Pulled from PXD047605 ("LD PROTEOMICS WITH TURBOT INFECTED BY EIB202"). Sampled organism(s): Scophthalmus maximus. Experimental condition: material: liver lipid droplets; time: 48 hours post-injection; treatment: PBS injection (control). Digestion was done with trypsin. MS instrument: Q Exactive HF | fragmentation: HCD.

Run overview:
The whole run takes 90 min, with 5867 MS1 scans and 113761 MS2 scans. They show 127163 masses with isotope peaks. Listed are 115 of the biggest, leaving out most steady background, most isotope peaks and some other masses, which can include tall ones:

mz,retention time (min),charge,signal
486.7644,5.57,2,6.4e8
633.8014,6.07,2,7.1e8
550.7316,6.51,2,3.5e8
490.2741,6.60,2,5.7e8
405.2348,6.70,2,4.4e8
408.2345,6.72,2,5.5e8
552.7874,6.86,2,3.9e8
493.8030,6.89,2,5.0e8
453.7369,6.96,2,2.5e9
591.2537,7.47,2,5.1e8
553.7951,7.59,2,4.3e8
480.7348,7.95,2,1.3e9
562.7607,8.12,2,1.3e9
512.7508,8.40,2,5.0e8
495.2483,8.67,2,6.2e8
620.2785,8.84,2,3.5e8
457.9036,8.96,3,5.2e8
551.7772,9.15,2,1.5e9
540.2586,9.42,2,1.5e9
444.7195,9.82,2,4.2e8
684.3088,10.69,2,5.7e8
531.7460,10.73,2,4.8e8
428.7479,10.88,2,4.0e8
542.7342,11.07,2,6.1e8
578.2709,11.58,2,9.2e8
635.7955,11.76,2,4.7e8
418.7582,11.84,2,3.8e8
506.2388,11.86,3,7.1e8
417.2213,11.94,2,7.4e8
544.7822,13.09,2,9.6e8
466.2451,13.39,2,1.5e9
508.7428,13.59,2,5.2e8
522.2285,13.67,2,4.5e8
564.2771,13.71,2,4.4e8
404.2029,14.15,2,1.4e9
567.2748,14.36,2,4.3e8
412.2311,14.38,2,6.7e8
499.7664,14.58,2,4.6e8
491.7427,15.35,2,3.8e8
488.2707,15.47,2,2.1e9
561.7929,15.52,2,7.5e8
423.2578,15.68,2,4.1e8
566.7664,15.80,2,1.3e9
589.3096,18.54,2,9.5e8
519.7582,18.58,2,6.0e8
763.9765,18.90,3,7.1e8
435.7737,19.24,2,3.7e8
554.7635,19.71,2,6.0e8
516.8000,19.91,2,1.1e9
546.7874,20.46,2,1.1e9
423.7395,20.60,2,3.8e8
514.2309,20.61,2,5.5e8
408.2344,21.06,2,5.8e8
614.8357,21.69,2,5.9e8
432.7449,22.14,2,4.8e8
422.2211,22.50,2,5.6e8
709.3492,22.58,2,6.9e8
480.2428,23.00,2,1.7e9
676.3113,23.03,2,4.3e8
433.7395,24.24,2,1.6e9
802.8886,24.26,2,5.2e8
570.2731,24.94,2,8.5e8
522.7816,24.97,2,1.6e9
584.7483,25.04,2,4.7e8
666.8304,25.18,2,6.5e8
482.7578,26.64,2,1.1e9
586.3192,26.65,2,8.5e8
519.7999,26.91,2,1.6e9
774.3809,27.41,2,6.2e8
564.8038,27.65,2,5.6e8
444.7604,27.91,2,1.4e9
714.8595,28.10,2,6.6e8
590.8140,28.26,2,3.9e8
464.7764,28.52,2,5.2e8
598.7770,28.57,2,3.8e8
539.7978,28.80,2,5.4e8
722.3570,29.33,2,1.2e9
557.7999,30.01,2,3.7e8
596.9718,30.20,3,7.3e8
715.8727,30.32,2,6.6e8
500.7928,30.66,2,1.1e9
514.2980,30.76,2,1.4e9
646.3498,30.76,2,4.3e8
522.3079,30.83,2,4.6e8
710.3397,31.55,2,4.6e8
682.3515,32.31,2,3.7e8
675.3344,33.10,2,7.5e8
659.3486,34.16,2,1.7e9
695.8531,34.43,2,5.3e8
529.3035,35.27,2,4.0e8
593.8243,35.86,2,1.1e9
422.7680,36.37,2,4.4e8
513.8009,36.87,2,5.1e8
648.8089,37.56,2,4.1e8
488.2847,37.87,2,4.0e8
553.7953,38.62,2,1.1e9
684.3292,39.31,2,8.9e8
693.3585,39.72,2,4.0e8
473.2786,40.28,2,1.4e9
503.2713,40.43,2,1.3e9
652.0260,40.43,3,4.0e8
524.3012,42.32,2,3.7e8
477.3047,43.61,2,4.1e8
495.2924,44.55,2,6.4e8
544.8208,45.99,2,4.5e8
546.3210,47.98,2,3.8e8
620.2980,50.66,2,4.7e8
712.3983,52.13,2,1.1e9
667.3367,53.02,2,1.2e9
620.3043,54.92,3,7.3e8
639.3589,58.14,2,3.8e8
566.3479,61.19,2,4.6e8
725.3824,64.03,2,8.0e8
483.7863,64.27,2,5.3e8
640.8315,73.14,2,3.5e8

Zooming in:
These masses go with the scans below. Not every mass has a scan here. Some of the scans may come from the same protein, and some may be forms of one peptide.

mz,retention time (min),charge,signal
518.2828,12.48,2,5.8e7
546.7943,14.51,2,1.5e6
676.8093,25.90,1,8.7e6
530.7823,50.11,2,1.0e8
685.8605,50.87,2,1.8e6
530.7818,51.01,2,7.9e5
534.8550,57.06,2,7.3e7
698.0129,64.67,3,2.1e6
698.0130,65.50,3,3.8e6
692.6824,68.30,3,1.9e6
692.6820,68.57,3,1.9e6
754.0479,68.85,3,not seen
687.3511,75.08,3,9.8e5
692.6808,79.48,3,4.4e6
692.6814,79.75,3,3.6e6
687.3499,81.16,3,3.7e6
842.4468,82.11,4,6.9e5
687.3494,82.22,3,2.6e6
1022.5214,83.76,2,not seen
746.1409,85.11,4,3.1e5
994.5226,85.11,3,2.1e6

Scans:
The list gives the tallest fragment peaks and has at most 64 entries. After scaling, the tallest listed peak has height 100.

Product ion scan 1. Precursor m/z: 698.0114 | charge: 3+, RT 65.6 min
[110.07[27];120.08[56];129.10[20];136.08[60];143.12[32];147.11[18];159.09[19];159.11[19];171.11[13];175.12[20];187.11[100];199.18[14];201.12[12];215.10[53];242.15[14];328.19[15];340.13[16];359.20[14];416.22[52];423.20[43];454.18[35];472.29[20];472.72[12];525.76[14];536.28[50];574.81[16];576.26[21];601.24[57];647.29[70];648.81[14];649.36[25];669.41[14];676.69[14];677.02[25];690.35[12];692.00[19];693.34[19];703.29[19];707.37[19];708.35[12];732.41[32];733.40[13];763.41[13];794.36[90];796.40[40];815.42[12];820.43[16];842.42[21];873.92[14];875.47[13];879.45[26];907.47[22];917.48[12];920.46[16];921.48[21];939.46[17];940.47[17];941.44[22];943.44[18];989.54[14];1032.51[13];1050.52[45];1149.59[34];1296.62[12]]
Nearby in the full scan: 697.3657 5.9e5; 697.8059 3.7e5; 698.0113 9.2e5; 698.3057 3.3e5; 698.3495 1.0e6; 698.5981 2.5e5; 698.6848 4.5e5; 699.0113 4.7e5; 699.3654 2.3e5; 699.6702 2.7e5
Best hit: DVIQNHLTEVM(+31.99)MLLTM(+15.99)R (confidence 0.50); or DVIQNHLTEVMM(+31.99)LLTM(+15.99)R (confidence 0.40)
Same sequence; the site is what is uncertain.
From: Hexose-6-phosphate dehydrogenase (glucose 1-dehydrogenase) (h6pd, A0A2U9BF73)
Labelled peaks (top candidate):
H immonium 110.07
y1 175.12
a2 187.11
b2 215.10
b3 328.19
y3-CH4SO 359.20
y3 423.20
y4-CH4SO 472.29
b9(2+) 525.76
y4 536.28
y5 649.36
precursor-H2O(3+) 692.00
y11(2+) 693.34
b7 820.43
y14-H2O(2+) 873.92
y7-CH4SO 879.45
y15-CH4SO(2+) 907.47
b8 921.48
y15(2+) 939.46
y7 943.44
b9-H2O 1032.51
b9 1050.52
b10 1149.59

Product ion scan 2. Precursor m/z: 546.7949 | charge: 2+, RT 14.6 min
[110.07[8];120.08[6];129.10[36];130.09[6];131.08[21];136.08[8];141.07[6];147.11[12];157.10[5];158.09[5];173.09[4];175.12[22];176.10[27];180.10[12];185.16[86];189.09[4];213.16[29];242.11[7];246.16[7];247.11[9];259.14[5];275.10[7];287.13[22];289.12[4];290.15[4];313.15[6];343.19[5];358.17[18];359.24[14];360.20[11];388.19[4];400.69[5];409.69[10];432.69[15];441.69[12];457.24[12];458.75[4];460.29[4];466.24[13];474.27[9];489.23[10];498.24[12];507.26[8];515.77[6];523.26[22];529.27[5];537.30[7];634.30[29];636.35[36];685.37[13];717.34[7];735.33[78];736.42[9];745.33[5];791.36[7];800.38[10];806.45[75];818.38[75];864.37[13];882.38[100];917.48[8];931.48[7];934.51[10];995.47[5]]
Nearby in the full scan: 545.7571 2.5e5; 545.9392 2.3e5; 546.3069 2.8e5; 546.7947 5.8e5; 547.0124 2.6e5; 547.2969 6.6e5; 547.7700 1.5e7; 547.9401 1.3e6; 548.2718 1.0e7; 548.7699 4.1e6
Best hit: (+57.02)-TQAVIGQYR (confidence 0.85)
From: Hexose-6-phosphate dehydrogenase (glucose 1-dehydrogenase) (h6pd, A0A2U9BF73)
Labelled peaks:
a1 131.08
Y immonium 136.08
y1-NH3 158.09
y1 175.12
a2 259.14
b2 287.13
b3 358.17
b4 457.24
y3 466.24
y4 523.26
y5 636.35
y7 806.45
y8-NH3 917.48
y8 934.51

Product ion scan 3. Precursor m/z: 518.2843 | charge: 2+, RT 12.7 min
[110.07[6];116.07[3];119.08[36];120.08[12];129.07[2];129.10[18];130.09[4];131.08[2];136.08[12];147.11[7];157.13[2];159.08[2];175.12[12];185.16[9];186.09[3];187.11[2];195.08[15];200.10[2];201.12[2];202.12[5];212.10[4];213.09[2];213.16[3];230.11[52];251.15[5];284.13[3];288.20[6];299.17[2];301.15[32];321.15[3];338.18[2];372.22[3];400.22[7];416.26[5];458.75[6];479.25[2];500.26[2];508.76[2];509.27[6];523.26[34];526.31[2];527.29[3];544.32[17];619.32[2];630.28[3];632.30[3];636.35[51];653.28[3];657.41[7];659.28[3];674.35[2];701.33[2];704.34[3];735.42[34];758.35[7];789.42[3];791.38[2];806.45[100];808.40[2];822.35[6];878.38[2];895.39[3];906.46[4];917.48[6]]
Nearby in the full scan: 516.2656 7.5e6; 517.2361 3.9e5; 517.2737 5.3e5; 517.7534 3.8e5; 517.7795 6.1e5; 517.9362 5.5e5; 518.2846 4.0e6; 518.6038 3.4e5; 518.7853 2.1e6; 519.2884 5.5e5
Relative to scan 2, the neutral mass is about 57.02 Da lighter. Shared peaks include scan 2's y1, y4, y5 and y7. Moved by the same mass: that scan's b2 to 230.11, b3 to 301.15, b4 to 400.22.
Best hit: TQAVIGQYR (confidence 0.99)
From: Hexose-6-phosphate dehydrogenase (glucose 1-dehydrogenase) (h6pd, A0A2U9BF73)
Labelled peaks:
Y immonium 136.08
y1 175.12
VI-CO internal 185.16
GQ internal 186.09
QA internal 200.10
a2 202.12
b2-H2O 212.10
b2-NH3 213.09
VI internal 213.16
b2 230.11
b3-NH3 284.13
QAV internal 299.17
b3 301.15
y2-NH3 321.15
y2 338.18
a4 372.22
b4 400.22
y4 523.26
y5-NH3 619.32
y5 636.35
y6 735.42
y7-NH3 789.42
y7 806.45
y8-NH3 917.48

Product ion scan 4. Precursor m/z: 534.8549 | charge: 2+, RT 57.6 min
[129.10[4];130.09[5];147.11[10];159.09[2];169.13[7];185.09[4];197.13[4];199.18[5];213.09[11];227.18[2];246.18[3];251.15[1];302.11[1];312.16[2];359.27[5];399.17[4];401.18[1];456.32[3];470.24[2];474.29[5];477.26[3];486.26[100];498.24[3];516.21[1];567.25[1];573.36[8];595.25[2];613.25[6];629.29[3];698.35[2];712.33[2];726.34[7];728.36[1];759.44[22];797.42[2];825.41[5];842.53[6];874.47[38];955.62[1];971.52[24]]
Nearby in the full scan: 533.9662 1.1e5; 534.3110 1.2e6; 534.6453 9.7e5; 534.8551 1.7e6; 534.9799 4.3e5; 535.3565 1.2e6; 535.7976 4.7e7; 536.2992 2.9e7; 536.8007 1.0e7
Best hit: ILSSVLPLVK (confidence 0.90)
From: Hexose-6-phosphate dehydrogenase (glucose 1-dehydrogenase) (h6pd, A0A2U9BF73)
Labelled peaks:
y1-H2O 129.10
y1-NH3 130.09
y1 147.11
a2 199.18
b2 227.18
y2 246.18
y3 359.27
y4 456.32
y8 842.53
y9 955.62
Probably mixed in: VPDWVDLVK, charge 2, m/z 535.80; its peaks: b2 197.13, b3 312.16, y4 474.29, b4 498.24, y5 573.36, b6 712.33, y6 759.44, b7 825.41, y7 874.47, y8 971.52

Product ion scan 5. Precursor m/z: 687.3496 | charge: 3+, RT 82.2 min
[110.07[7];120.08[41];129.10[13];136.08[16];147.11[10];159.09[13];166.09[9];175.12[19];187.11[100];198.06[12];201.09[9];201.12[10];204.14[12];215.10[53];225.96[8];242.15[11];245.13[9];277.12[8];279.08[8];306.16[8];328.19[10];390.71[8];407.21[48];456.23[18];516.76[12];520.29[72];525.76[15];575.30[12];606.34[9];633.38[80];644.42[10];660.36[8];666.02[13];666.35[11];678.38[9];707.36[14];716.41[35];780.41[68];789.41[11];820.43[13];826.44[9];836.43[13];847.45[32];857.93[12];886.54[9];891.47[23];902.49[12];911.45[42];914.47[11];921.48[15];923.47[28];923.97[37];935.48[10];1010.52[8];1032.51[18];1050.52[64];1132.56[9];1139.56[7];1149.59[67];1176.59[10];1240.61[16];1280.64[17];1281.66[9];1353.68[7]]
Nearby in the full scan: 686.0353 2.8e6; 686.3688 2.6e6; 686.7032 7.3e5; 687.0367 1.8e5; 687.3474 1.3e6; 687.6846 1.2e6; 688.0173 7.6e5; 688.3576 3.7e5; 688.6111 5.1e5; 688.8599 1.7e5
Best hit: DVIQNHLTEVMM(+15.99)LLTMR (confidence 0.99)
From: Hexose-6-phosphate dehydrogenase (glucose 1-dehydrogenase) (h6pd, A0A2U9BF73)
Labelled peaks:
H immonium 110.07
y1 175.12
a2 187.11
b2 215.10
IQ internal 242.15
MM(+15.99) internal 279.08
y2 306.16
b3 328.19
y6(2+) 390.71
y3 407.21
y7(2+) 456.23
b9-H2O(2+) 516.76
y4 520.29
b9(2+) 525.76
b10(2+) 575.30
y5 633.38
precursor-CH4SO(3+) 666.02
b6 707.36
y6-CH4SO 716.41
y6 780.41
b7 820.43
y7-CH4SO 847.45
y14-H2O(2+) 857.93
y15-CH4SO(2+) 891.47
y7 911.45
y15-H2O(2+) 914.47
b8 921.48
y15(2+) 923.47
y15(2+) isotope 923.97
y8 1010.52
b9-H2O 1032.51
b9 1050.52
b10-NH3 1132.56
y9 1139.56
b10 1149.59
y10 1240.61
b11 1280.64
y11 1353.68

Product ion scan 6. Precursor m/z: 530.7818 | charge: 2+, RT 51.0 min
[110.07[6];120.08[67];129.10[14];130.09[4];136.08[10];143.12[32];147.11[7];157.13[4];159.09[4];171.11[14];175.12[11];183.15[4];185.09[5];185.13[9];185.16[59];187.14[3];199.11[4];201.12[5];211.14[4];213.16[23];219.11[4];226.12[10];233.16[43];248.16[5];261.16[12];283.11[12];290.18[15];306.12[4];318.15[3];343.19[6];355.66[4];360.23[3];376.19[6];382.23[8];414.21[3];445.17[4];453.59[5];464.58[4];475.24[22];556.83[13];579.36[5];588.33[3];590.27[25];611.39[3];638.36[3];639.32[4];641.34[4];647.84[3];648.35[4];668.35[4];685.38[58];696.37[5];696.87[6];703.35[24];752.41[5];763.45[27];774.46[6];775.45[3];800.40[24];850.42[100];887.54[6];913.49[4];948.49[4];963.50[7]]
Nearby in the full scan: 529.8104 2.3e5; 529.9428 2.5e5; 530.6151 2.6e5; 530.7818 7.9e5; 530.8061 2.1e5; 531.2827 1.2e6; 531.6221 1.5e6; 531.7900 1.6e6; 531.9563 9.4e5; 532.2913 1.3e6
Best hit: FLDPIWNR (confidence 0.99)
From: Hexose-6-phosphate dehydrogenase (glucose 1-dehydrogenase) (h6pd, A0A2U9BF73)
Labelled peaks:
F immonium 120.08
W immonium 159.09
y1 175.12
a2 233.16
b2 261.16
y5(2+) 343.19
b3 376.19
IWN internal 414.21
y3 475.24
y4 588.33
y5-NH3 668.35
y5 685.38
y6 800.40
y7 913.49

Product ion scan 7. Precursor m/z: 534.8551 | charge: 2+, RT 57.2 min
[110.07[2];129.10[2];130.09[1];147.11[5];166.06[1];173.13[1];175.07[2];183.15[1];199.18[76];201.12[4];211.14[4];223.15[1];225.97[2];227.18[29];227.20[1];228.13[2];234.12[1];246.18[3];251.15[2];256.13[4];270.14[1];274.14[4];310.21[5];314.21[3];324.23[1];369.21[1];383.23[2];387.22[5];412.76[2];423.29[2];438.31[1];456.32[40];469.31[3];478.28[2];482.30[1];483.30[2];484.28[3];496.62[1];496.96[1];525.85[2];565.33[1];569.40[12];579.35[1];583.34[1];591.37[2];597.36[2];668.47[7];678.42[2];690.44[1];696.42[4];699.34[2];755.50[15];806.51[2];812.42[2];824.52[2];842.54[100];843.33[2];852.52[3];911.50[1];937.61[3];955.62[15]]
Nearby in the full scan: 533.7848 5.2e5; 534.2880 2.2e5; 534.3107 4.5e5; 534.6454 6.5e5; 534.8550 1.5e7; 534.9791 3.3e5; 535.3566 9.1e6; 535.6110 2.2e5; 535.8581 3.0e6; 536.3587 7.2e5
Same precursor as scan 4 and at about the same time. The peaks in common include scan 4's b2, y1, y2, y4, y8 and y9.
Best hit: ILSSVLPLVK (confidence 0.99)
From: Hexose-6-phosphate dehydrogenase (glucose 1-dehydrogenase) (h6pd, A0A2U9BF73)
Labelled peaks:
y1-H2O 129.10
y1-NH3 130.09
y1 147.11
LS-CO internal 173.13
SS internal 175.07
LP-CO internal 183.15
a2 199.18
LS internal 201.12
LP internal 211.14
b2 227.18
y2 246.18
SSV-H2O internal 256.13
SSV internal 274.14
VLP internal 310.21
b3 314.21
LPL internal 324.23
b4-H2O 383.23
LSSV internal 387.22
y8-H2O(2+) 412.76
VLPL internal 423.29
y4-H2O 438.31
y4 456.32
y9-H2O(2+) 469.31
b5-H2O 482.30
precursor-H2O(2+) 525.85
y5 569.40
y6 668.47
y7 755.50
y8-H2O 824.52
y8 842.54
y9-H2O 937.61
y9 955.62

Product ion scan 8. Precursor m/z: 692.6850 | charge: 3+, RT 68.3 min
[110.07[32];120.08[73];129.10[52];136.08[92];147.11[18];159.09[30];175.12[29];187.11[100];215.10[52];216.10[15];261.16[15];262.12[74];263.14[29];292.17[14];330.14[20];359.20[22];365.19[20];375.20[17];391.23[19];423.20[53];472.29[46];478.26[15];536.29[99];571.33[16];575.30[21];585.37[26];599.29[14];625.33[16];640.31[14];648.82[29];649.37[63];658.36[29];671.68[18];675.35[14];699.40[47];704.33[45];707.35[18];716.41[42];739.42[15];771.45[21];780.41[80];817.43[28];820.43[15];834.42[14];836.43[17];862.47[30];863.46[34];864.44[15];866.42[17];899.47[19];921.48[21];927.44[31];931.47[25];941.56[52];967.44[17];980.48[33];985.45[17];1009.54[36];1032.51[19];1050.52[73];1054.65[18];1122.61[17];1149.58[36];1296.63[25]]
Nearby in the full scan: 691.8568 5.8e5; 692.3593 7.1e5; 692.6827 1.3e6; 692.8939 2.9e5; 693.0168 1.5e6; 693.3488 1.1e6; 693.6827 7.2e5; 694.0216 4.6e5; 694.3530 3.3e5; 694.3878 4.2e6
Compared with scan 5, the neutral mass is about 16.01 Da heavier. Shared peaks include that scan's b2, b6, b7, b8, b9, b10(2+), y1 and y6. Shifted by that mass: that scan's b11 to 1296.63, y3 to 423.20, y4 to 536.29, y5 to 649.37, y7 to 927.44.
Best hit: DVIQNHLTEVM(+15.99)MLLTM(+15.99)R (confidence 0.99)
From: Hexose-6-phosphate dehydrogenase (glucose 1-dehydrogenase) (h6pd, A0A2U9BF73)
Labelled peaks:
H immonium 110.07
y1 175.12
a2 187.11
b2 215.10
y3-CH4SO 359.20
y3 423.20
y4-CH4SO 472.29
y4 536.29
b10(2+) 575.30
y5-CH4SO 585.37
b11-NH3(2+) 640.31
b11(2+) 648.82
y5 649.37
b6 707.35
y6-CH4SO 716.41
y6 780.41
b7 820.43
y14-NH3(2+) 866.42
y15-CH4SO(2+) 899.47
b8 921.48
y7 927.44
y15(2+) 931.47
b9-H2O 1032.51
b9 1050.52
b11 1296.63

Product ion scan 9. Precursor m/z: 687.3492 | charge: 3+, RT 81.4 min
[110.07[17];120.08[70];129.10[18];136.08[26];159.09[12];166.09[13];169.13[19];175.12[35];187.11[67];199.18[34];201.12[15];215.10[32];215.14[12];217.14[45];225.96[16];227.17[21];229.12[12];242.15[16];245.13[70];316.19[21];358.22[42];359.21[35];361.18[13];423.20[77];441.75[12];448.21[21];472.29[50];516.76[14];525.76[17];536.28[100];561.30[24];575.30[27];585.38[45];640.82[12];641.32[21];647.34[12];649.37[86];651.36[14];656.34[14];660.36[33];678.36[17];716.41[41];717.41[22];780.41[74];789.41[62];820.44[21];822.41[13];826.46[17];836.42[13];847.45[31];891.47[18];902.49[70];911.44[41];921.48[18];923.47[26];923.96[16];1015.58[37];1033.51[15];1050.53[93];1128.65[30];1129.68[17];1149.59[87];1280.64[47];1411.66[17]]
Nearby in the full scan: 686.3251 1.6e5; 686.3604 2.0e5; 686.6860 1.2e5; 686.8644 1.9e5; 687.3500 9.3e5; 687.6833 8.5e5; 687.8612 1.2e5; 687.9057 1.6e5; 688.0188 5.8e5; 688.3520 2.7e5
The same precursor as scan 5. A modification may sit on another residue here, which would move the fragments between the two sites. Recurring here: scan 5's b9(2+), b10, b10(2+), b11, y1, y6, y7 and y15(2+).
Best hit: DVIQNHLTEVMMLLTM(+15.99)R (confidence 0.99)
From: Hexose-6-phosphate dehydrogenase (glucose 1-dehydrogenase) (h6pd, A0A2U9BF73)
Labelled peaks:
H immonium 110.07
y1 175.12
a2 187.11
LL-CO internal 199.18
EV-CO internal 201.12
b2 215.10
LT internal 215.14
LL internal 227.17
EV internal 229.12
IQ internal 242.15
y5-H2O(2+) 316.19
y3 423.20
y4-CH4SO 472.29
b9-H2O(2+) 516.76
b9(2+) 525.76
y4 536.28
b10(2+) 575.30
b11(2+) 640.82
y5 649.37
y6-CH4SO 716.41
y6 780.41
b7 820.44
y7-CH4SO 847.45
y15-CH4SO(2+) 891.47
y7 911.44
b8 921.48
y15(2+) 923.47
b9-NH3 1033.51
b9 1050.53
b10 1149.59
b11 1280.64
b12 1411.66
Probably mixed in: LMLLLEVISGER, charge 2, m/z 686.90; its peaks: b2 245.13, b3 358.22, y3 361.18, y4 448.21, y5 561.30, y6 660.36, y7 789.41, y8 902.49, y9 1015.58

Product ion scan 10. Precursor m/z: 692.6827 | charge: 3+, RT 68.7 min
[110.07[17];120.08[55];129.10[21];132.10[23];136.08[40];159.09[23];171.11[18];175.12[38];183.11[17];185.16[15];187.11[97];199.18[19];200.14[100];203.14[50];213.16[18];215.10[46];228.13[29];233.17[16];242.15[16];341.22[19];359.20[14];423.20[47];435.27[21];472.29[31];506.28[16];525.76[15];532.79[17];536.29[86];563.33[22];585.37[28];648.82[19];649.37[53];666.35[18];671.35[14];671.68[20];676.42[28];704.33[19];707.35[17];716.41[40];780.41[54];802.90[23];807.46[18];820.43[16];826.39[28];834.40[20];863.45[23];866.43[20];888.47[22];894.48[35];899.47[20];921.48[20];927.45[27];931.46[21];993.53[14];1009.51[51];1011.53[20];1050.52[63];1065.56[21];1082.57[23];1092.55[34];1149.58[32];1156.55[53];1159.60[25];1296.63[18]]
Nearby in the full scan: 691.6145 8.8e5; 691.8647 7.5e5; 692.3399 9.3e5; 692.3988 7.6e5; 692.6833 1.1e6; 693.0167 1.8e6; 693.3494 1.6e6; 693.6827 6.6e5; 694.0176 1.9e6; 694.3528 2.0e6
Same precursor as scan 8 and at about the same time. Shared peaks include scan 8's b11(2+), y1, y3, y4, y5, y6, y7 and y15(2+).
Best hit: DVIQNHLTEVM(+15.99)MLLTM(+15.99)R (confidence 0.99)
From: Hexose-6-phosphate dehydrogenase (glucose 1-dehydrogenase) (h6pd, A0A2U9BF73)
Labelled peaks:
H immonium 110.07
y1 175.12
a2 187.11
b2 215.10
VIQ internal 341.22
y3-CH4SO 359.20
y3 423.20
y4-CH4SO 472.29
b9(2+) 525.76
y4 536.29
y5-CH4SO 585.37
b11(2+) 648.82
y5 649.37
precursor-CH4SO(3+) 671.35
precursor-CH4SO(3+) isotope 671.68
b6 707.35
y6-CH4SO 716.41
y6 780.41
b7 820.43
y7-CH4SO 863.45
y14-NH3(2+) 866.43
y15-CH4SO(2+) 899.47
b8 921.48
y7 927.45
y15(2+) 931.46
b9 1050.52
b10 1149.58
b11 1296.63

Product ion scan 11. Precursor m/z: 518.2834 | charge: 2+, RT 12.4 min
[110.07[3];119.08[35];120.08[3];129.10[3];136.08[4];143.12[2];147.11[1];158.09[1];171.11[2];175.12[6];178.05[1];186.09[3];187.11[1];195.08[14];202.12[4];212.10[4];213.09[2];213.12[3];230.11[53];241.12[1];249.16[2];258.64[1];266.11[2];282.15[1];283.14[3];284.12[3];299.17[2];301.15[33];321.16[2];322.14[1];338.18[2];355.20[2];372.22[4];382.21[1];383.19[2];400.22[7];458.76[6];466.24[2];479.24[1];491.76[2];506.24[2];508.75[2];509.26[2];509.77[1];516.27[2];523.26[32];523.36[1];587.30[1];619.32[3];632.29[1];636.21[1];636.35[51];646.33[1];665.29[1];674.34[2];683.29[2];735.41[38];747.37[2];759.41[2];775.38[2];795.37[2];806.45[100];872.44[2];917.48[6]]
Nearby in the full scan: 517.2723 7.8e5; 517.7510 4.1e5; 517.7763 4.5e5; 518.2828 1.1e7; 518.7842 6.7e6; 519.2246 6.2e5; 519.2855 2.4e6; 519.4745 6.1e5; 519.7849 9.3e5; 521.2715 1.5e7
The same precursor as scan 3 and at about the same time. Recurring here: scan 3's b3, b4, y1, y2, y4, y5, y6 and y7.
Best hit: TQAVIGQYR (confidence 0.99)
From: Hexose-6-phosphate dehydrogenase (glucose 1-dehydrogenase) (h6pd, A0A2U9BF73)
Labelled peaks:
Y immonium 136.08
AV-CO internal 143.12
y1-NH3 158.09
AV internal 171.11
y1 175.12
GQ internal 186.09
a2 202.12
b2-H2O 212.10
b2-NH3 213.09
b2 230.11
b3-H2O 283.14
b3-NH3 284.12
QAV internal 299.17
b3 301.15
y2-NH3 321.16
y2 338.18
a4 372.22
b4-H2O 382.21
b4-NH3 383.19
b4 400.22
y3 466.24
y4-NH3 506.24
precursor-NH3(2+) 509.77
y4 523.26
y5-NH3 619.32
y5 636.35
y6 735.41
y7 806.45
y8-NH3 917.48

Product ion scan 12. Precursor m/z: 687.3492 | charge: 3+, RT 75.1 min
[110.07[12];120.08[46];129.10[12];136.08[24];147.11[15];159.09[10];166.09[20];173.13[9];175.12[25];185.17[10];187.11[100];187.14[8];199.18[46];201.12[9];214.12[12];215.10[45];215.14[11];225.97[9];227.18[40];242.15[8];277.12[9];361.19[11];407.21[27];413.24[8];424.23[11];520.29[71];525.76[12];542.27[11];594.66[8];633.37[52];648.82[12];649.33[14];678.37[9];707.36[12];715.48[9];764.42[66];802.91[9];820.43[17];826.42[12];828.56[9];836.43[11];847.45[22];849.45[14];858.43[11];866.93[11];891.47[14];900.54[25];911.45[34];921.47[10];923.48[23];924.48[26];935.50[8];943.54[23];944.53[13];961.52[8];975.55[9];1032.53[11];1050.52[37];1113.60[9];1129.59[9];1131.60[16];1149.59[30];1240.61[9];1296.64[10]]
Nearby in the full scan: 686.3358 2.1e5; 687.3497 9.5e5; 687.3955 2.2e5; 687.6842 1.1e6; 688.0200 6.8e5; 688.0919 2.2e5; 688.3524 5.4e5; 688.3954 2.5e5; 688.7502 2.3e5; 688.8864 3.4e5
Same precursor as scan 9, but 6 min earlier. A modification may sit on another residue here, which would move the fragments between the two sites. Shared peaks include that scan's b7, b8, b9, b9(2+), b10, y1, y7 and y15(2+).
Best hit: DVIQNHLTEVM(+15.99)MLLTMR (confidence 0.99)
From: Hexose-6-phosphate dehydrogenase (glucose 1-dehydrogenase) (h6pd, A0A2U9BF73)
Labelled peaks:
H immonium 110.07
y1 175.12
a2 187.11
LT-CO internal 187.14
LL-CO internal 199.18
b2 215.10
LT internal 215.14
LL internal 227.18
IQ internal 242.15
y3 407.21
y4 520.29
b9(2+) 525.76
y5 633.37
b11(2+) 648.82
y6 764.42
y13(2+) 802.91
b7 820.43
y7-CH4SO 847.45
y14-NH3(2+) 858.43
y14(2+) 866.93
y15-CH4SO(2+) 891.47
y7 911.45
b8 921.47
y15(2+) 923.48
b9-H2O 1032.53
b9 1050.52
b10 1149.59
y10 1240.61
b11 1296.64

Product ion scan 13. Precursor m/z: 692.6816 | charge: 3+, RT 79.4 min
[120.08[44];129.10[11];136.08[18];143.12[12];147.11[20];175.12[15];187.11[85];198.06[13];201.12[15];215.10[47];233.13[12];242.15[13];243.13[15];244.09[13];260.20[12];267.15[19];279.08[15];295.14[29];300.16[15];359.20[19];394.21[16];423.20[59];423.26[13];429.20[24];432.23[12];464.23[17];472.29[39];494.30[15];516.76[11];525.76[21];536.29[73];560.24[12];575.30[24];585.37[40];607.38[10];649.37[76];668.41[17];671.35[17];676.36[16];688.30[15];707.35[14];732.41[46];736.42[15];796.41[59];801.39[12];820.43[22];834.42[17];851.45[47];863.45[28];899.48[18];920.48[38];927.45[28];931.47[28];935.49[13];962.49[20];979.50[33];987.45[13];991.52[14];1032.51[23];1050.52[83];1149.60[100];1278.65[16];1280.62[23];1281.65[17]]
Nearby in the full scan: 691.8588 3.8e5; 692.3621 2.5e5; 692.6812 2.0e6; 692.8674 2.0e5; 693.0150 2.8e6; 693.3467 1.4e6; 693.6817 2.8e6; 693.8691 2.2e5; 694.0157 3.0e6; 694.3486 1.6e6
Same precursor as scan 10, but 11 min later. A modification may sit on another residue here, which would move the fragments between the two sites. Shared peaks include that scan's b9(2+), b10, y1, y3, y4, y5, y7 and y15(2+).
Best hit: DVIQNHLTEVMM(+15.99)LLTM(+15.99)R (confidence 0.98)
From: Hexose-6-phosphate dehydrogenase (glucose 1-dehydrogenase) (h6pd, A0A2U9BF73)
Labelled peaks:
y1 175.12
a2 187.11
b2 215.10
IQ internal 242.15
MM(+15.99) internal 279.08
y3-CH4SO 359.20
y3 423.20
y7-CH4SO(2+) 432.23
y7(2+) 464.23
y4-CH4SO 472.29
b9-H2O(2+) 516.76
b9(2+) 525.76
y4 536.29
b10(2+) 575.30
y5-CH4SO 585.37
y5 649.37
precursor-CH4SO(3+) 671.35
b6 707.35
y6-CH4SO 732.41
y6 796.41
b7 820.43
y7-CH4SO 863.45
y15-CH4SO(2+) 899.48
y7 927.45
y15(2+) 931.47
b9-H2O 1032.51
b9 1050.52
b10 1149.60
b11 1280.62

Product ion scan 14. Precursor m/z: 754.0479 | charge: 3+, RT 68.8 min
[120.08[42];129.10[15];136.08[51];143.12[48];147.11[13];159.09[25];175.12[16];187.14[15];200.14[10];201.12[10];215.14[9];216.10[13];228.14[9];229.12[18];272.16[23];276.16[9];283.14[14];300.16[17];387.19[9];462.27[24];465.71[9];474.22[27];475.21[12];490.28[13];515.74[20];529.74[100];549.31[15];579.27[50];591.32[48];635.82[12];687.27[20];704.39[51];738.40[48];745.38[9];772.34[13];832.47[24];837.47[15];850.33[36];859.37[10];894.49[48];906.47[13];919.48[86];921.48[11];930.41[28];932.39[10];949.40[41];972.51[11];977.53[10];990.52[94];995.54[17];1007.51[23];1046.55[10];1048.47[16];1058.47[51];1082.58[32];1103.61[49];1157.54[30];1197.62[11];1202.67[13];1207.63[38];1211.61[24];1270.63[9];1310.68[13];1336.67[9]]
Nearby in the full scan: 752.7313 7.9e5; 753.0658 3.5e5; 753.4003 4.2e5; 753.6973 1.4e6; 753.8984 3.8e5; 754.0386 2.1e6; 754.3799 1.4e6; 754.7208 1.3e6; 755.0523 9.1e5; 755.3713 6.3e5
Best hit: PFGHDFASAQVLASQLESSLR (confidence 0.99)
From: Hexose-6-phosphate dehydrogenase (glucose 1-dehydrogenase) (h6pd, A0A2U9BF73)
Labelled peaks:
F immonium 120.08
y1 175.12
QV-CO internal 200.14
SL internal 201.12
SQ internal 216.10
QV internal 228.14
LAS internal 272.16
y4 462.27
b9(2+) 465.71
b10(2+) 529.74
b11(2+) 579.27
y5 591.32
b12(2+) 635.82
y6 704.39
b7 772.34
b8 859.37
y8 919.48
b9 930.41
y9-H2O 972.51
y9 990.52
b10 1058.47
y10 1103.61
b11 1157.54
y11 1202.67
b12 1270.63

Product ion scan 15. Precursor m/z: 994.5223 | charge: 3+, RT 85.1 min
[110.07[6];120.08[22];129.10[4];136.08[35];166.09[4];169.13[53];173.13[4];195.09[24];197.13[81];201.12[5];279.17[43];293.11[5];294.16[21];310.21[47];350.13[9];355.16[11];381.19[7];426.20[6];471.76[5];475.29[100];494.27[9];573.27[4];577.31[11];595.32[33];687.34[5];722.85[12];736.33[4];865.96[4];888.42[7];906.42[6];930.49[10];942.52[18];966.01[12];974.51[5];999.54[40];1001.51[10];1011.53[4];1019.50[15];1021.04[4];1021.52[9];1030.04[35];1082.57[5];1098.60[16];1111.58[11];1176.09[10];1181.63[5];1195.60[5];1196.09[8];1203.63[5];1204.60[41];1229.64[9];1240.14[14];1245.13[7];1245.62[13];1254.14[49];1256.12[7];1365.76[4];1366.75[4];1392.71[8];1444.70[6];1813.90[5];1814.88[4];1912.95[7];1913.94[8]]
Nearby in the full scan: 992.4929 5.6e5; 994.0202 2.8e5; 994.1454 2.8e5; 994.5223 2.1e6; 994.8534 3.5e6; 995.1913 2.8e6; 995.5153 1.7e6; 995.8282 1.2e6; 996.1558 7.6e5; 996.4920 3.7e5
Best hit: GHVSLTPTFAAVLAHIDEAQYEGVPVLF (confidence 0.99)
From: Hexose-6-phosphate dehydrogenase (glucose 1-dehydrogenase) (h6pd, A0A2U9BF73)
Labelled peaks:
H immonium 110.07
F immonium 120.08
Y immonium 136.08
y1 166.09
VP-CO internal 169.13
SL-CO internal 173.13
b2 195.09
VP internal 197.13
SL internal 201.12
y2 279.17
YE internal 293.11
b3 294.16
PVL internal 310.21
YEG internal 350.13
b4 381.19
y4 475.29
b5 494.27
b6-H2O 577.31
b6 595.32
b17(2+) 865.96
b18(2+) 930.49
b19(2+) 966.01
b10 1011.53
b20-H2O(2+) 1021.04
b20(2+) 1030.04
b11 1082.57
b21(2+) 1111.58
b22(2+) 1176.09
b12 1181.63
b23-H2O(2+) 1195.60
b23-NH3(2+) 1196.09
b23(2+) 1204.60
b24-H2O(2+) 1245.13
b24-NH3(2+) 1245.62
b24(2+) 1254.14
b14 1365.76

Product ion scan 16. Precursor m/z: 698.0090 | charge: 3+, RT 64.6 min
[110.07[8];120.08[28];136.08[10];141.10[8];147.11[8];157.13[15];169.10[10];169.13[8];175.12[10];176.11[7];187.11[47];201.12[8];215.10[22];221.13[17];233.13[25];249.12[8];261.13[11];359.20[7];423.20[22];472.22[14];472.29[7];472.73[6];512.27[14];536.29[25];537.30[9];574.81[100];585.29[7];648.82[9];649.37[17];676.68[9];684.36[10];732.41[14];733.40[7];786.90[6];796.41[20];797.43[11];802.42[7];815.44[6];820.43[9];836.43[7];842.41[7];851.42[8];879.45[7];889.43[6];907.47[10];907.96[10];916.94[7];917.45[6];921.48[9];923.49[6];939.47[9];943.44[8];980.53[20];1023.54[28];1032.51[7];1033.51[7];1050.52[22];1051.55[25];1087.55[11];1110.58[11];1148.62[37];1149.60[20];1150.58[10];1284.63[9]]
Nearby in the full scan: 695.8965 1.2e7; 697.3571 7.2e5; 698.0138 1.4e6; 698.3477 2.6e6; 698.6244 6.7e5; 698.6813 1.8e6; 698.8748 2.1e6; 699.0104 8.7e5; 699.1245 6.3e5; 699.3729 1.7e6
Relative to scan 8, the neutral mass is about 15.97 Da heavier. Recurring here: scan 8's b2, b7, b8, b9, y1, y3, y4 and y5. Moved by the same mass, divided by the ion's charge: scan 8's y7 to 943.44, y15(2+) to 939.47.
Best hit: DVIQNHLTEVMM(+31.99)LLTM(+15.99)R (confidence 0.55); or DVIQNHLTEVM(+31.99)MLLTM(+15.99)R (confidence 0.35)
Same sequence; the site is what is uncertain.
From: Hexose-6-phosphate dehydrogenase (glucose 1-dehydrogenase) (h6pd, A0A2U9BF73)
Labelled peaks (top candidate):
H immonium 110.07
y1 175.12
a2 187.11
b2 215.10
y3-CH4SO 359.20
y3 423.20
y7(2+) 472.22
y4-CH4SO 472.29
y4 536.29
y5 649.37
precursor-CH4SO(3+) 676.68
b7-H2O 802.42
b7 820.43
y15-CH4SO(2+) 907.47
b8 921.48
y15(2+) 939.47
y7 943.44
b9-H2O 1032.51
b9-H2O isotope 1033.51
b9 1050.52
b10 1149.60

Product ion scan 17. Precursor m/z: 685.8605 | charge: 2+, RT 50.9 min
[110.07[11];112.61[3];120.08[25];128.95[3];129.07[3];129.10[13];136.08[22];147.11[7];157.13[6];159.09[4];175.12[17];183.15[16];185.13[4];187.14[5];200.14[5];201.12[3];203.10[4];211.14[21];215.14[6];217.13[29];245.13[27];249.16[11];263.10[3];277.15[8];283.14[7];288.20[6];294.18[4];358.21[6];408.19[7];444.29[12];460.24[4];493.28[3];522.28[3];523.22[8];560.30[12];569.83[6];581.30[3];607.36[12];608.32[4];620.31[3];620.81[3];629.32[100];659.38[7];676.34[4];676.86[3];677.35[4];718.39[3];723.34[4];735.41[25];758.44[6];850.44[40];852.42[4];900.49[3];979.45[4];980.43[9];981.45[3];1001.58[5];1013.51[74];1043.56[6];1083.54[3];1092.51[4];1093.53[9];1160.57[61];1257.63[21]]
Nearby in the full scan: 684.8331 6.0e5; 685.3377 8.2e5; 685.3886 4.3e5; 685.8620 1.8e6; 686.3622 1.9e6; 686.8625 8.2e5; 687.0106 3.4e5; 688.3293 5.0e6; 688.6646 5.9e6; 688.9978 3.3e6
Best hit: IPFYDQYGVIR (confidence 0.99)
From: Hexose-6-phosphate dehydrogenase (glucose 1-dehydrogenase) (h6pd, A0A2U9BF73)
Labelled peaks:
F immonium 120.08
Y immonium 136.08
y1 175.12
a2 183.15
b2 211.14
PF-CO internal 217.13
PF internal 245.13
y2 288.20
b3 358.21
PFY internal 408.19
y4 444.29
PFYD internal 523.22
y10-H2O(2+) 620.31
y10-H2O(2+) isotope 620.81
y10(2+) 629.32
precursor-H2O(2+) 676.86
precursor-NH3(2+) 677.35
y6-NH3 718.39
y6 735.41
y7 850.44
y8 1013.51
y9 1160.57
y10 1257.63

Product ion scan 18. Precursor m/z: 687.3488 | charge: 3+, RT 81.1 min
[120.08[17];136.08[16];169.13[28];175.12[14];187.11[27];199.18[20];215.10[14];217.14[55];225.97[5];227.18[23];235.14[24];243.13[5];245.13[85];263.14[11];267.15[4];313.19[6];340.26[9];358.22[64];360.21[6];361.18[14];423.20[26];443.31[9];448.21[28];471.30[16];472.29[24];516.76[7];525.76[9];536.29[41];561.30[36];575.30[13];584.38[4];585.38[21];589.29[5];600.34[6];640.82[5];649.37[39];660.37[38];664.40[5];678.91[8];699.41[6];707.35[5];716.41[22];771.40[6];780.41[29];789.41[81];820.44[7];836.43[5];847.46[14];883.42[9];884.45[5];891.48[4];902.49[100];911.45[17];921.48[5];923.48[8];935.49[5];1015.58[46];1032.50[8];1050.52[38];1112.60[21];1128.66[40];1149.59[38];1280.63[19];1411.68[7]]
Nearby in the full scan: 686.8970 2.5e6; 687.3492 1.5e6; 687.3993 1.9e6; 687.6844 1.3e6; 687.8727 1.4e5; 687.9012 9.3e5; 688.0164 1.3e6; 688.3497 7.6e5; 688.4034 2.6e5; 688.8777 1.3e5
The same precursor as scan 9 and at about the same time. Recurring here: scan 9's b12, y1, y3, y4, y5, y6, y7 and y15(2+).
Best hit: DVIQNHLTEVMMLLTM(+15.99)R (confidence 0.99)
From: Hexose-6-phosphate dehydrogenase (glucose 1-dehydrogenase) (h6pd, A0A2U9BF73)
Labelled peaks:
y1 175.12
a2 187.11
b2 215.10
y3 423.20
y4-CH4SO 472.29
b9-H2O(2+) 516.76
b9(2+) 525.76
y4 536.29
b10(2+) 575.30
y5-CH4SO 585.38
b11(2+) 640.82
y5 649.37
b6 707.35
y6-CH4SO 716.41
y6 780.41
b7 820.44
y7-CH4SO 847.46
y15-CH4SO(2+) 891.48
y7 911.45
b8 921.48
y15(2+) 923.48
b9-H2O 1032.50
b9 1050.52
b10 1149.59
b11 1280.63
b12 1411.68
Probably mixed in: LMLLLEVISGER, charge 2, m/z 686.90; its peaks: b2 245.13, b3 358.22, y3 361.18, y4 448.21, b4 471.30, y5 561.30, b5 584.38, y6 660.37, y7 789.41, y8 902.49, y9 1015.58, y10 1128.66

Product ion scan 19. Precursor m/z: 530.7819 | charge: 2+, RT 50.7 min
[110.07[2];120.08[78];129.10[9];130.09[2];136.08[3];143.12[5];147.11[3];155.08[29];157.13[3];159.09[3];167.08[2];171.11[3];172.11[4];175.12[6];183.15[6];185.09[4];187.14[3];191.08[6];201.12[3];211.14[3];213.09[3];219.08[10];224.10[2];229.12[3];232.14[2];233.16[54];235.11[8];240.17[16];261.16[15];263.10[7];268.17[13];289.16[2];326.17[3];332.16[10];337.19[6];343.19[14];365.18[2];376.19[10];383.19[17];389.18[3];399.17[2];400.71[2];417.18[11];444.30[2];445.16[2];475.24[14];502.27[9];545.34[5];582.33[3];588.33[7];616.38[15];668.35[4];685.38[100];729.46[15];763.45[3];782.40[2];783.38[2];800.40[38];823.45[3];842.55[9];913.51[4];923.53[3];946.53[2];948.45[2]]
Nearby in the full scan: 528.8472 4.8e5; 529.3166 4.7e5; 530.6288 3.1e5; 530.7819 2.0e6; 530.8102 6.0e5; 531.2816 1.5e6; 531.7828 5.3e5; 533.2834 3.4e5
The same precursor as scan 6 and at about the same time. Shared peaks include that scan's b2, b3, y1, y3, y4, y5, y5(2+) and y6.
Best hit: FLDPIWNR (confidence 0.99)
From: Hexose-6-phosphate dehydrogenase (glucose 1-dehydrogenase) (h6pd, A0A2U9BF73)
Labelled peaks:
F immonium 120.08
W immonium 159.09
y1 175.12
PI-CO internal 183.15
DP-CO internal 185.09
LD-CO internal 201.12
PI internal 211.14
DP internal 213.09
LD internal 229.12
a2 233.16
b2 261.16
y2 289.16
LDP internal 326.17
y5(2+) 343.19
b3 376.19
y6(2+) 400.71
y3 475.24
y4 588.33
y5-NH3 668.35
y5 685.38
y6-H2O 782.40
y6-NH3 783.38
y6 800.40
Probably mixed in: M(+15.99)ALLATVLGR, charge 2, m/z 530.82; its peaks: b2 219.08, y2 232.14, b3 332.16, y4 444.30, y5 545.34, y6 616.38, y7 729.46, y8 842.55

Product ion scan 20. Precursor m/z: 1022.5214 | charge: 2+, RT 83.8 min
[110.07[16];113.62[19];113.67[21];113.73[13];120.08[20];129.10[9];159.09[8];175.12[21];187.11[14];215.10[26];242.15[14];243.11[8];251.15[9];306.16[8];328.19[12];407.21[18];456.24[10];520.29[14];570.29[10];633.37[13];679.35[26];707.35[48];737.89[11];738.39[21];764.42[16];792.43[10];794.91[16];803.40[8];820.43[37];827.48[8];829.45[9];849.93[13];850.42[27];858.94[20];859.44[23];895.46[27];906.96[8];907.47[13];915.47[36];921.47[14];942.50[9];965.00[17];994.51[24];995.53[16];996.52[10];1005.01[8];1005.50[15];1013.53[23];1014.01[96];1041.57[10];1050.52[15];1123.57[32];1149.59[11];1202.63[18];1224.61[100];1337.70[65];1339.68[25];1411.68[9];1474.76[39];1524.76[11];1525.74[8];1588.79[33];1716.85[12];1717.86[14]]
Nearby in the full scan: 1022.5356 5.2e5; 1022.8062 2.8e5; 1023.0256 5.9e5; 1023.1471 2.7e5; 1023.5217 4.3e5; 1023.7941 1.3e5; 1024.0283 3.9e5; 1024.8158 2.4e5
Against scan 18, the neutral mass is about 16.00 Da lighter. Recurring here: scan 18's b2, b6, b7, b8, b9, b10, b12 and y1. Shifted by that mass: that scan's y3 to 407.21, y4 to 520.29, y5 to 633.37, y6 to 764.42, y7 to 895.46.
Best hit: DVIQNHLTEVMMLLTMR (confidence 0.99)
From: Hexose-6-phosphate dehydrogenase (glucose 1-dehydrogenase) (h6pd, A0A2U9BF73)
Labelled peaks:
H immonium 110.07
y1 175.12
a2 187.11
b2 215.10
IQ internal 242.15
QN internal 243.11
HL internal 251.15
y2 306.16
b3 328.19
y3 407.21
b4 456.24
y4 520.29
b5 570.29
y5 633.37
a6 679.35
b6 707.35
y12(2+) 737.89
y6 764.42
a7 792.43
y13(2+) 794.91
b7-NH3 803.40
b7 820.43
y14-H2O(2+) 849.93
y14-NH3(2+) 850.42
y14(2+) 858.94
y14(2+) isotope 859.44
y7 895.46
y15-NH3(2+) 906.96
y15(2+) 915.47
b8 921.47
y16(2+) 965.00
y8 994.51
precursor-H2O(2+) 1013.53
precursor-NH3(2+) 1014.01
b9 1050.52
y9 1123.57
b10 1149.59
y10 1224.61
y11 1337.70
b12 1411.68
y12 1474.76
b13 1524.76
y13 1588.79
y14 1716.85
y14 isotope 1717.86

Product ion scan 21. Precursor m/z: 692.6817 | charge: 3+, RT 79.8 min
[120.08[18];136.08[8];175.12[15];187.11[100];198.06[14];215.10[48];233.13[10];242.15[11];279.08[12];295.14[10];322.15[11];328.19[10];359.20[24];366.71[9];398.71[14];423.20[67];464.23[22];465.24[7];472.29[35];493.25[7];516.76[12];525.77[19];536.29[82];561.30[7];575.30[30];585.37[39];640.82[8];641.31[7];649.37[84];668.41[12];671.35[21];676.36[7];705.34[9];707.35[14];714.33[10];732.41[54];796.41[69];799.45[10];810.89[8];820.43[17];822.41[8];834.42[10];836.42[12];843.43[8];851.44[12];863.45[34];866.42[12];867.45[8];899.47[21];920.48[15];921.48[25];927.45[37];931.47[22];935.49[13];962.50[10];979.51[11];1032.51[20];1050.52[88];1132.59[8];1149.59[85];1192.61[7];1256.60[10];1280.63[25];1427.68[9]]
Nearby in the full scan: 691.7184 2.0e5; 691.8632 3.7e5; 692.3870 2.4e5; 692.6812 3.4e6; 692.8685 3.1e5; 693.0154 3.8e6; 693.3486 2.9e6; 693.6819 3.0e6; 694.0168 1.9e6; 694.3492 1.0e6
The same precursor as scan 13 and at about the same time. Shared peaks include scan 13's y1, y3, y4, y5, y6, y7, y7(2+) and y15(2+).
Best hit: DVIQNHLTEVMM(+15.99)LLTM(+15.99)R (confidence 0.99)
From: Hexose-6-phosphate dehydrogenase (glucose 1-dehydrogenase) (h6pd, A0A2U9BF73)
Labelled peaks:
y1 175.12
a2 187.11
b2 215.10
IQ internal 242.15
MM(+15.99) internal 279.08
y2 322.15
b3 328.19
y3-CH4SO 359.20
y6-CH4SO(2+) 366.71
y6(2+) 398.71
y3 423.20
y7(2+) 464.23
y4-CH4SO 472.29
IQNH internal 493.25
b9-H2O(2+) 516.76
b9(2+) 525.77
y4 536.29
b10(2+) 575.30
y5-CH4SO 585.37
b11(2+) 640.82
y5 649.37
precursor-CH4SO(3+) 671.35
b12-H2O(2+) 705.34
b12(2+) 714.33
y6-CH4SO 732.41
y6 796.41
b7 820.43
y7-CH4SO 863.45
y14-NH3(2+) 866.42
y15-CH4SO(2+) 899.47
b8 921.48
y7 927.45
y15(2+) 931.47
b9-H2O 1032.51
b9 1050.52
b10 1149.59
y10-CH4SO 1192.61
y10 1256.60
b11 1280.63

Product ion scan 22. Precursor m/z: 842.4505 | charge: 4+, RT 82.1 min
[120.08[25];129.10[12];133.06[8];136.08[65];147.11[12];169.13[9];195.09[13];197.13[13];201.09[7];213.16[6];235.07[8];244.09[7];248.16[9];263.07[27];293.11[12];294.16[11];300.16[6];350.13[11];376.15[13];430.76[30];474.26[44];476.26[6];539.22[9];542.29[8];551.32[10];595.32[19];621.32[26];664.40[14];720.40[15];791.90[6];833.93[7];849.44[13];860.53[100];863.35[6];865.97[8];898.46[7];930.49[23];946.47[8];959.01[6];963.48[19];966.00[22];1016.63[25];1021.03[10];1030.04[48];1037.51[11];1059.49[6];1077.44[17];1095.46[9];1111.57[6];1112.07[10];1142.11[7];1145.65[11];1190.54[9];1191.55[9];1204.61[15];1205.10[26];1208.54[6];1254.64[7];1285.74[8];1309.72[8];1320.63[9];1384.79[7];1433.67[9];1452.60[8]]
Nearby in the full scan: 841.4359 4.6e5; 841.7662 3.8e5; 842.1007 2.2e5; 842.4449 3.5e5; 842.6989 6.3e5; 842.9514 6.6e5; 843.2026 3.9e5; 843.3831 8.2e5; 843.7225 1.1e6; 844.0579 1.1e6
Compared with scan 15, the neutral mass is about 385.23 Da heavier. The peaks in common include scan 15's b3, b6, b17(2+), b18(2+), b19(2+), b20(2+), b21(2+) and b23(2+). Moved by the same mass: scan 15's y1 to 551.32 (y5 here), y2 to 664.40 (y6 here), y4 to 860.53 (y8 here).
Best hit: GHVSLTPTFAAVLAHIDEAQYEGVPVLFISGK (confidence 0.90)
From: Hexose-6-phosphate dehydrogenase (glucose 1-dehydrogenase) (h6pd, A0A2U9BF73)
Labelled peaks:
F immonium 120.08
y1-H2O 129.10
Y immonium 136.08
y1 147.11
VP-CO internal 169.13
b2 195.09
VP internal 197.13
EA internal 201.09
VL internal 213.16
YE internal 293.11
b3 294.16
TPT internal 300.16
YEG internal 350.13
y8(2+) 430.76
b5-H2O 476.26
y5 551.32
b6 595.32
y6 664.40
y8 860.53
b17(2+) 865.97
b18(2+) 930.49
b19(2+) 966.00
y10 1016.63
b20-H2O(2+) 1021.03
b20(2+) 1030.04
b21(2+) 1111.57
b21(2+) isotope 1112.07
y11 1145.65
b23(2+) 1204.61

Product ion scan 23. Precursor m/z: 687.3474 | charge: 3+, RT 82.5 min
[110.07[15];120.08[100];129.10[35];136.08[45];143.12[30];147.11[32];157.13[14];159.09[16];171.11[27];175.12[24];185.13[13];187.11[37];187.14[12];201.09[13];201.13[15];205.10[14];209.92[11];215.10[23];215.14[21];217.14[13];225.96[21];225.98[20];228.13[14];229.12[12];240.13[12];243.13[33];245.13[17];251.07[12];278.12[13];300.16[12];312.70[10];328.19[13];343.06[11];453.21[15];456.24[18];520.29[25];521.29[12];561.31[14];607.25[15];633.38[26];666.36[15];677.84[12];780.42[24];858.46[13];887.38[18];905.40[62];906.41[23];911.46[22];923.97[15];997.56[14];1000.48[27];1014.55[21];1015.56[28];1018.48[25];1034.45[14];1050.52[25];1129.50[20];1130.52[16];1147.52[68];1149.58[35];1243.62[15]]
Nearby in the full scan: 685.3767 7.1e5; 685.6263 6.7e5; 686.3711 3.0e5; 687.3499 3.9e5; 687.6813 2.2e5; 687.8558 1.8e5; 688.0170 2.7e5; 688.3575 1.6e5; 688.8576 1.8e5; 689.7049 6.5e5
Same precursor as scan 18. A modification may sit on another residue here, which would move the fragments between the two sites. Recurring here: scan 18's b2, b9, b10, y1, y6 and y7.
Best hit: DVIQNHLTEVMM(+15.99)LLTMR (confidence 0.95)
From: Hexose-6-phosphate dehydrogenase (glucose 1-dehydrogenase) (h6pd, A0A2U9BF73)
Labelled peaks:
H immonium 110.07
y1 175.12
a2 187.11
b2 215.10
b3 328.19
b4 456.24
y4 520.29
y5 633.38
y6 780.42
y7 911.46
b9 1050.52
b10 1149.58

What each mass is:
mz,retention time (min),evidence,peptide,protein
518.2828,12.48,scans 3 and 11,TQAVIGQYR,h6pd
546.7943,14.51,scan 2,(+57.02)-TQAVIGQYR,h6pd
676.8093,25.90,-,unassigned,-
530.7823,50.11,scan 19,FLDPIWNR,h6pd
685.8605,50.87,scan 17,IPFYDQYGVIR,h6pd
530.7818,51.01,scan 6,FLDPIWNR,h6pd
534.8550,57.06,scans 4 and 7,ILSSVLPLVK,h6pd
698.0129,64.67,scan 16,DVIQNHLTEVMM(+31.99)LLTM(+15.99)R (site uncertain),h6pd
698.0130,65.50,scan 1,DVIQNHLTEVM(+31.99)MLLTM(+15.99)R (site uncertain),h6pd
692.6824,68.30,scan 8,DVIQNHLTEVM(+15.99)MLLTM(+15.99)R,h6pd
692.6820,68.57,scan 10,DVIQNHLTEVM(+15.99)MLLTM(+15.99)R,h6pd
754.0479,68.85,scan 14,PFGHDFASAQVLASQLESSLR,h6pd
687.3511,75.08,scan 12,DVIQNHLTEVM(+15.99)MLLTMR,h6pd
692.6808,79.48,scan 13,DVIQNHLTEVMM(+15.99)LLTM(+15.99)R,h6pd
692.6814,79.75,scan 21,DVIQNHLTEVMM(+15.99)LLTM(+15.99)R,h6pd
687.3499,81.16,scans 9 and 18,DVIQNHLTEVMMLLTM(+15.99)R,h6pd
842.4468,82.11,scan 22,GHVSLTPTFAAVLAHIDEAQYEGVPVLFISGK,h6pd
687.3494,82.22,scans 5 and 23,DVIQNHLTEVMM(+15.99)LLTMR,h6pd
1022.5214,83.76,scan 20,DVIQNHLTEVMMLLTMR,h6pd
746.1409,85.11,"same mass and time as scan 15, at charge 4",GHVSLTPTFAAVLAHIDEAQYEGVPVLF,h6pd
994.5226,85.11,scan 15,GHVSLTPTFAAVLAHIDEAQYEGVPVLF,h6pd

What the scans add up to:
- Scans 1, 2, 3, 4, 5, 6, 7, 8, 9, 10, 11, 12, 13, 14, 15, 16, 17, 18, 19, 20, 21, 22 and 23: 8 peptides of Hexose-6-phosphate dehydrogenase (glucose 1-dehydrogenase) (h6pd, A0A2U9BF73). These scans cover residues 180-200, 229-236, 256-283, 301-319 and 334-365 of its 791 residues.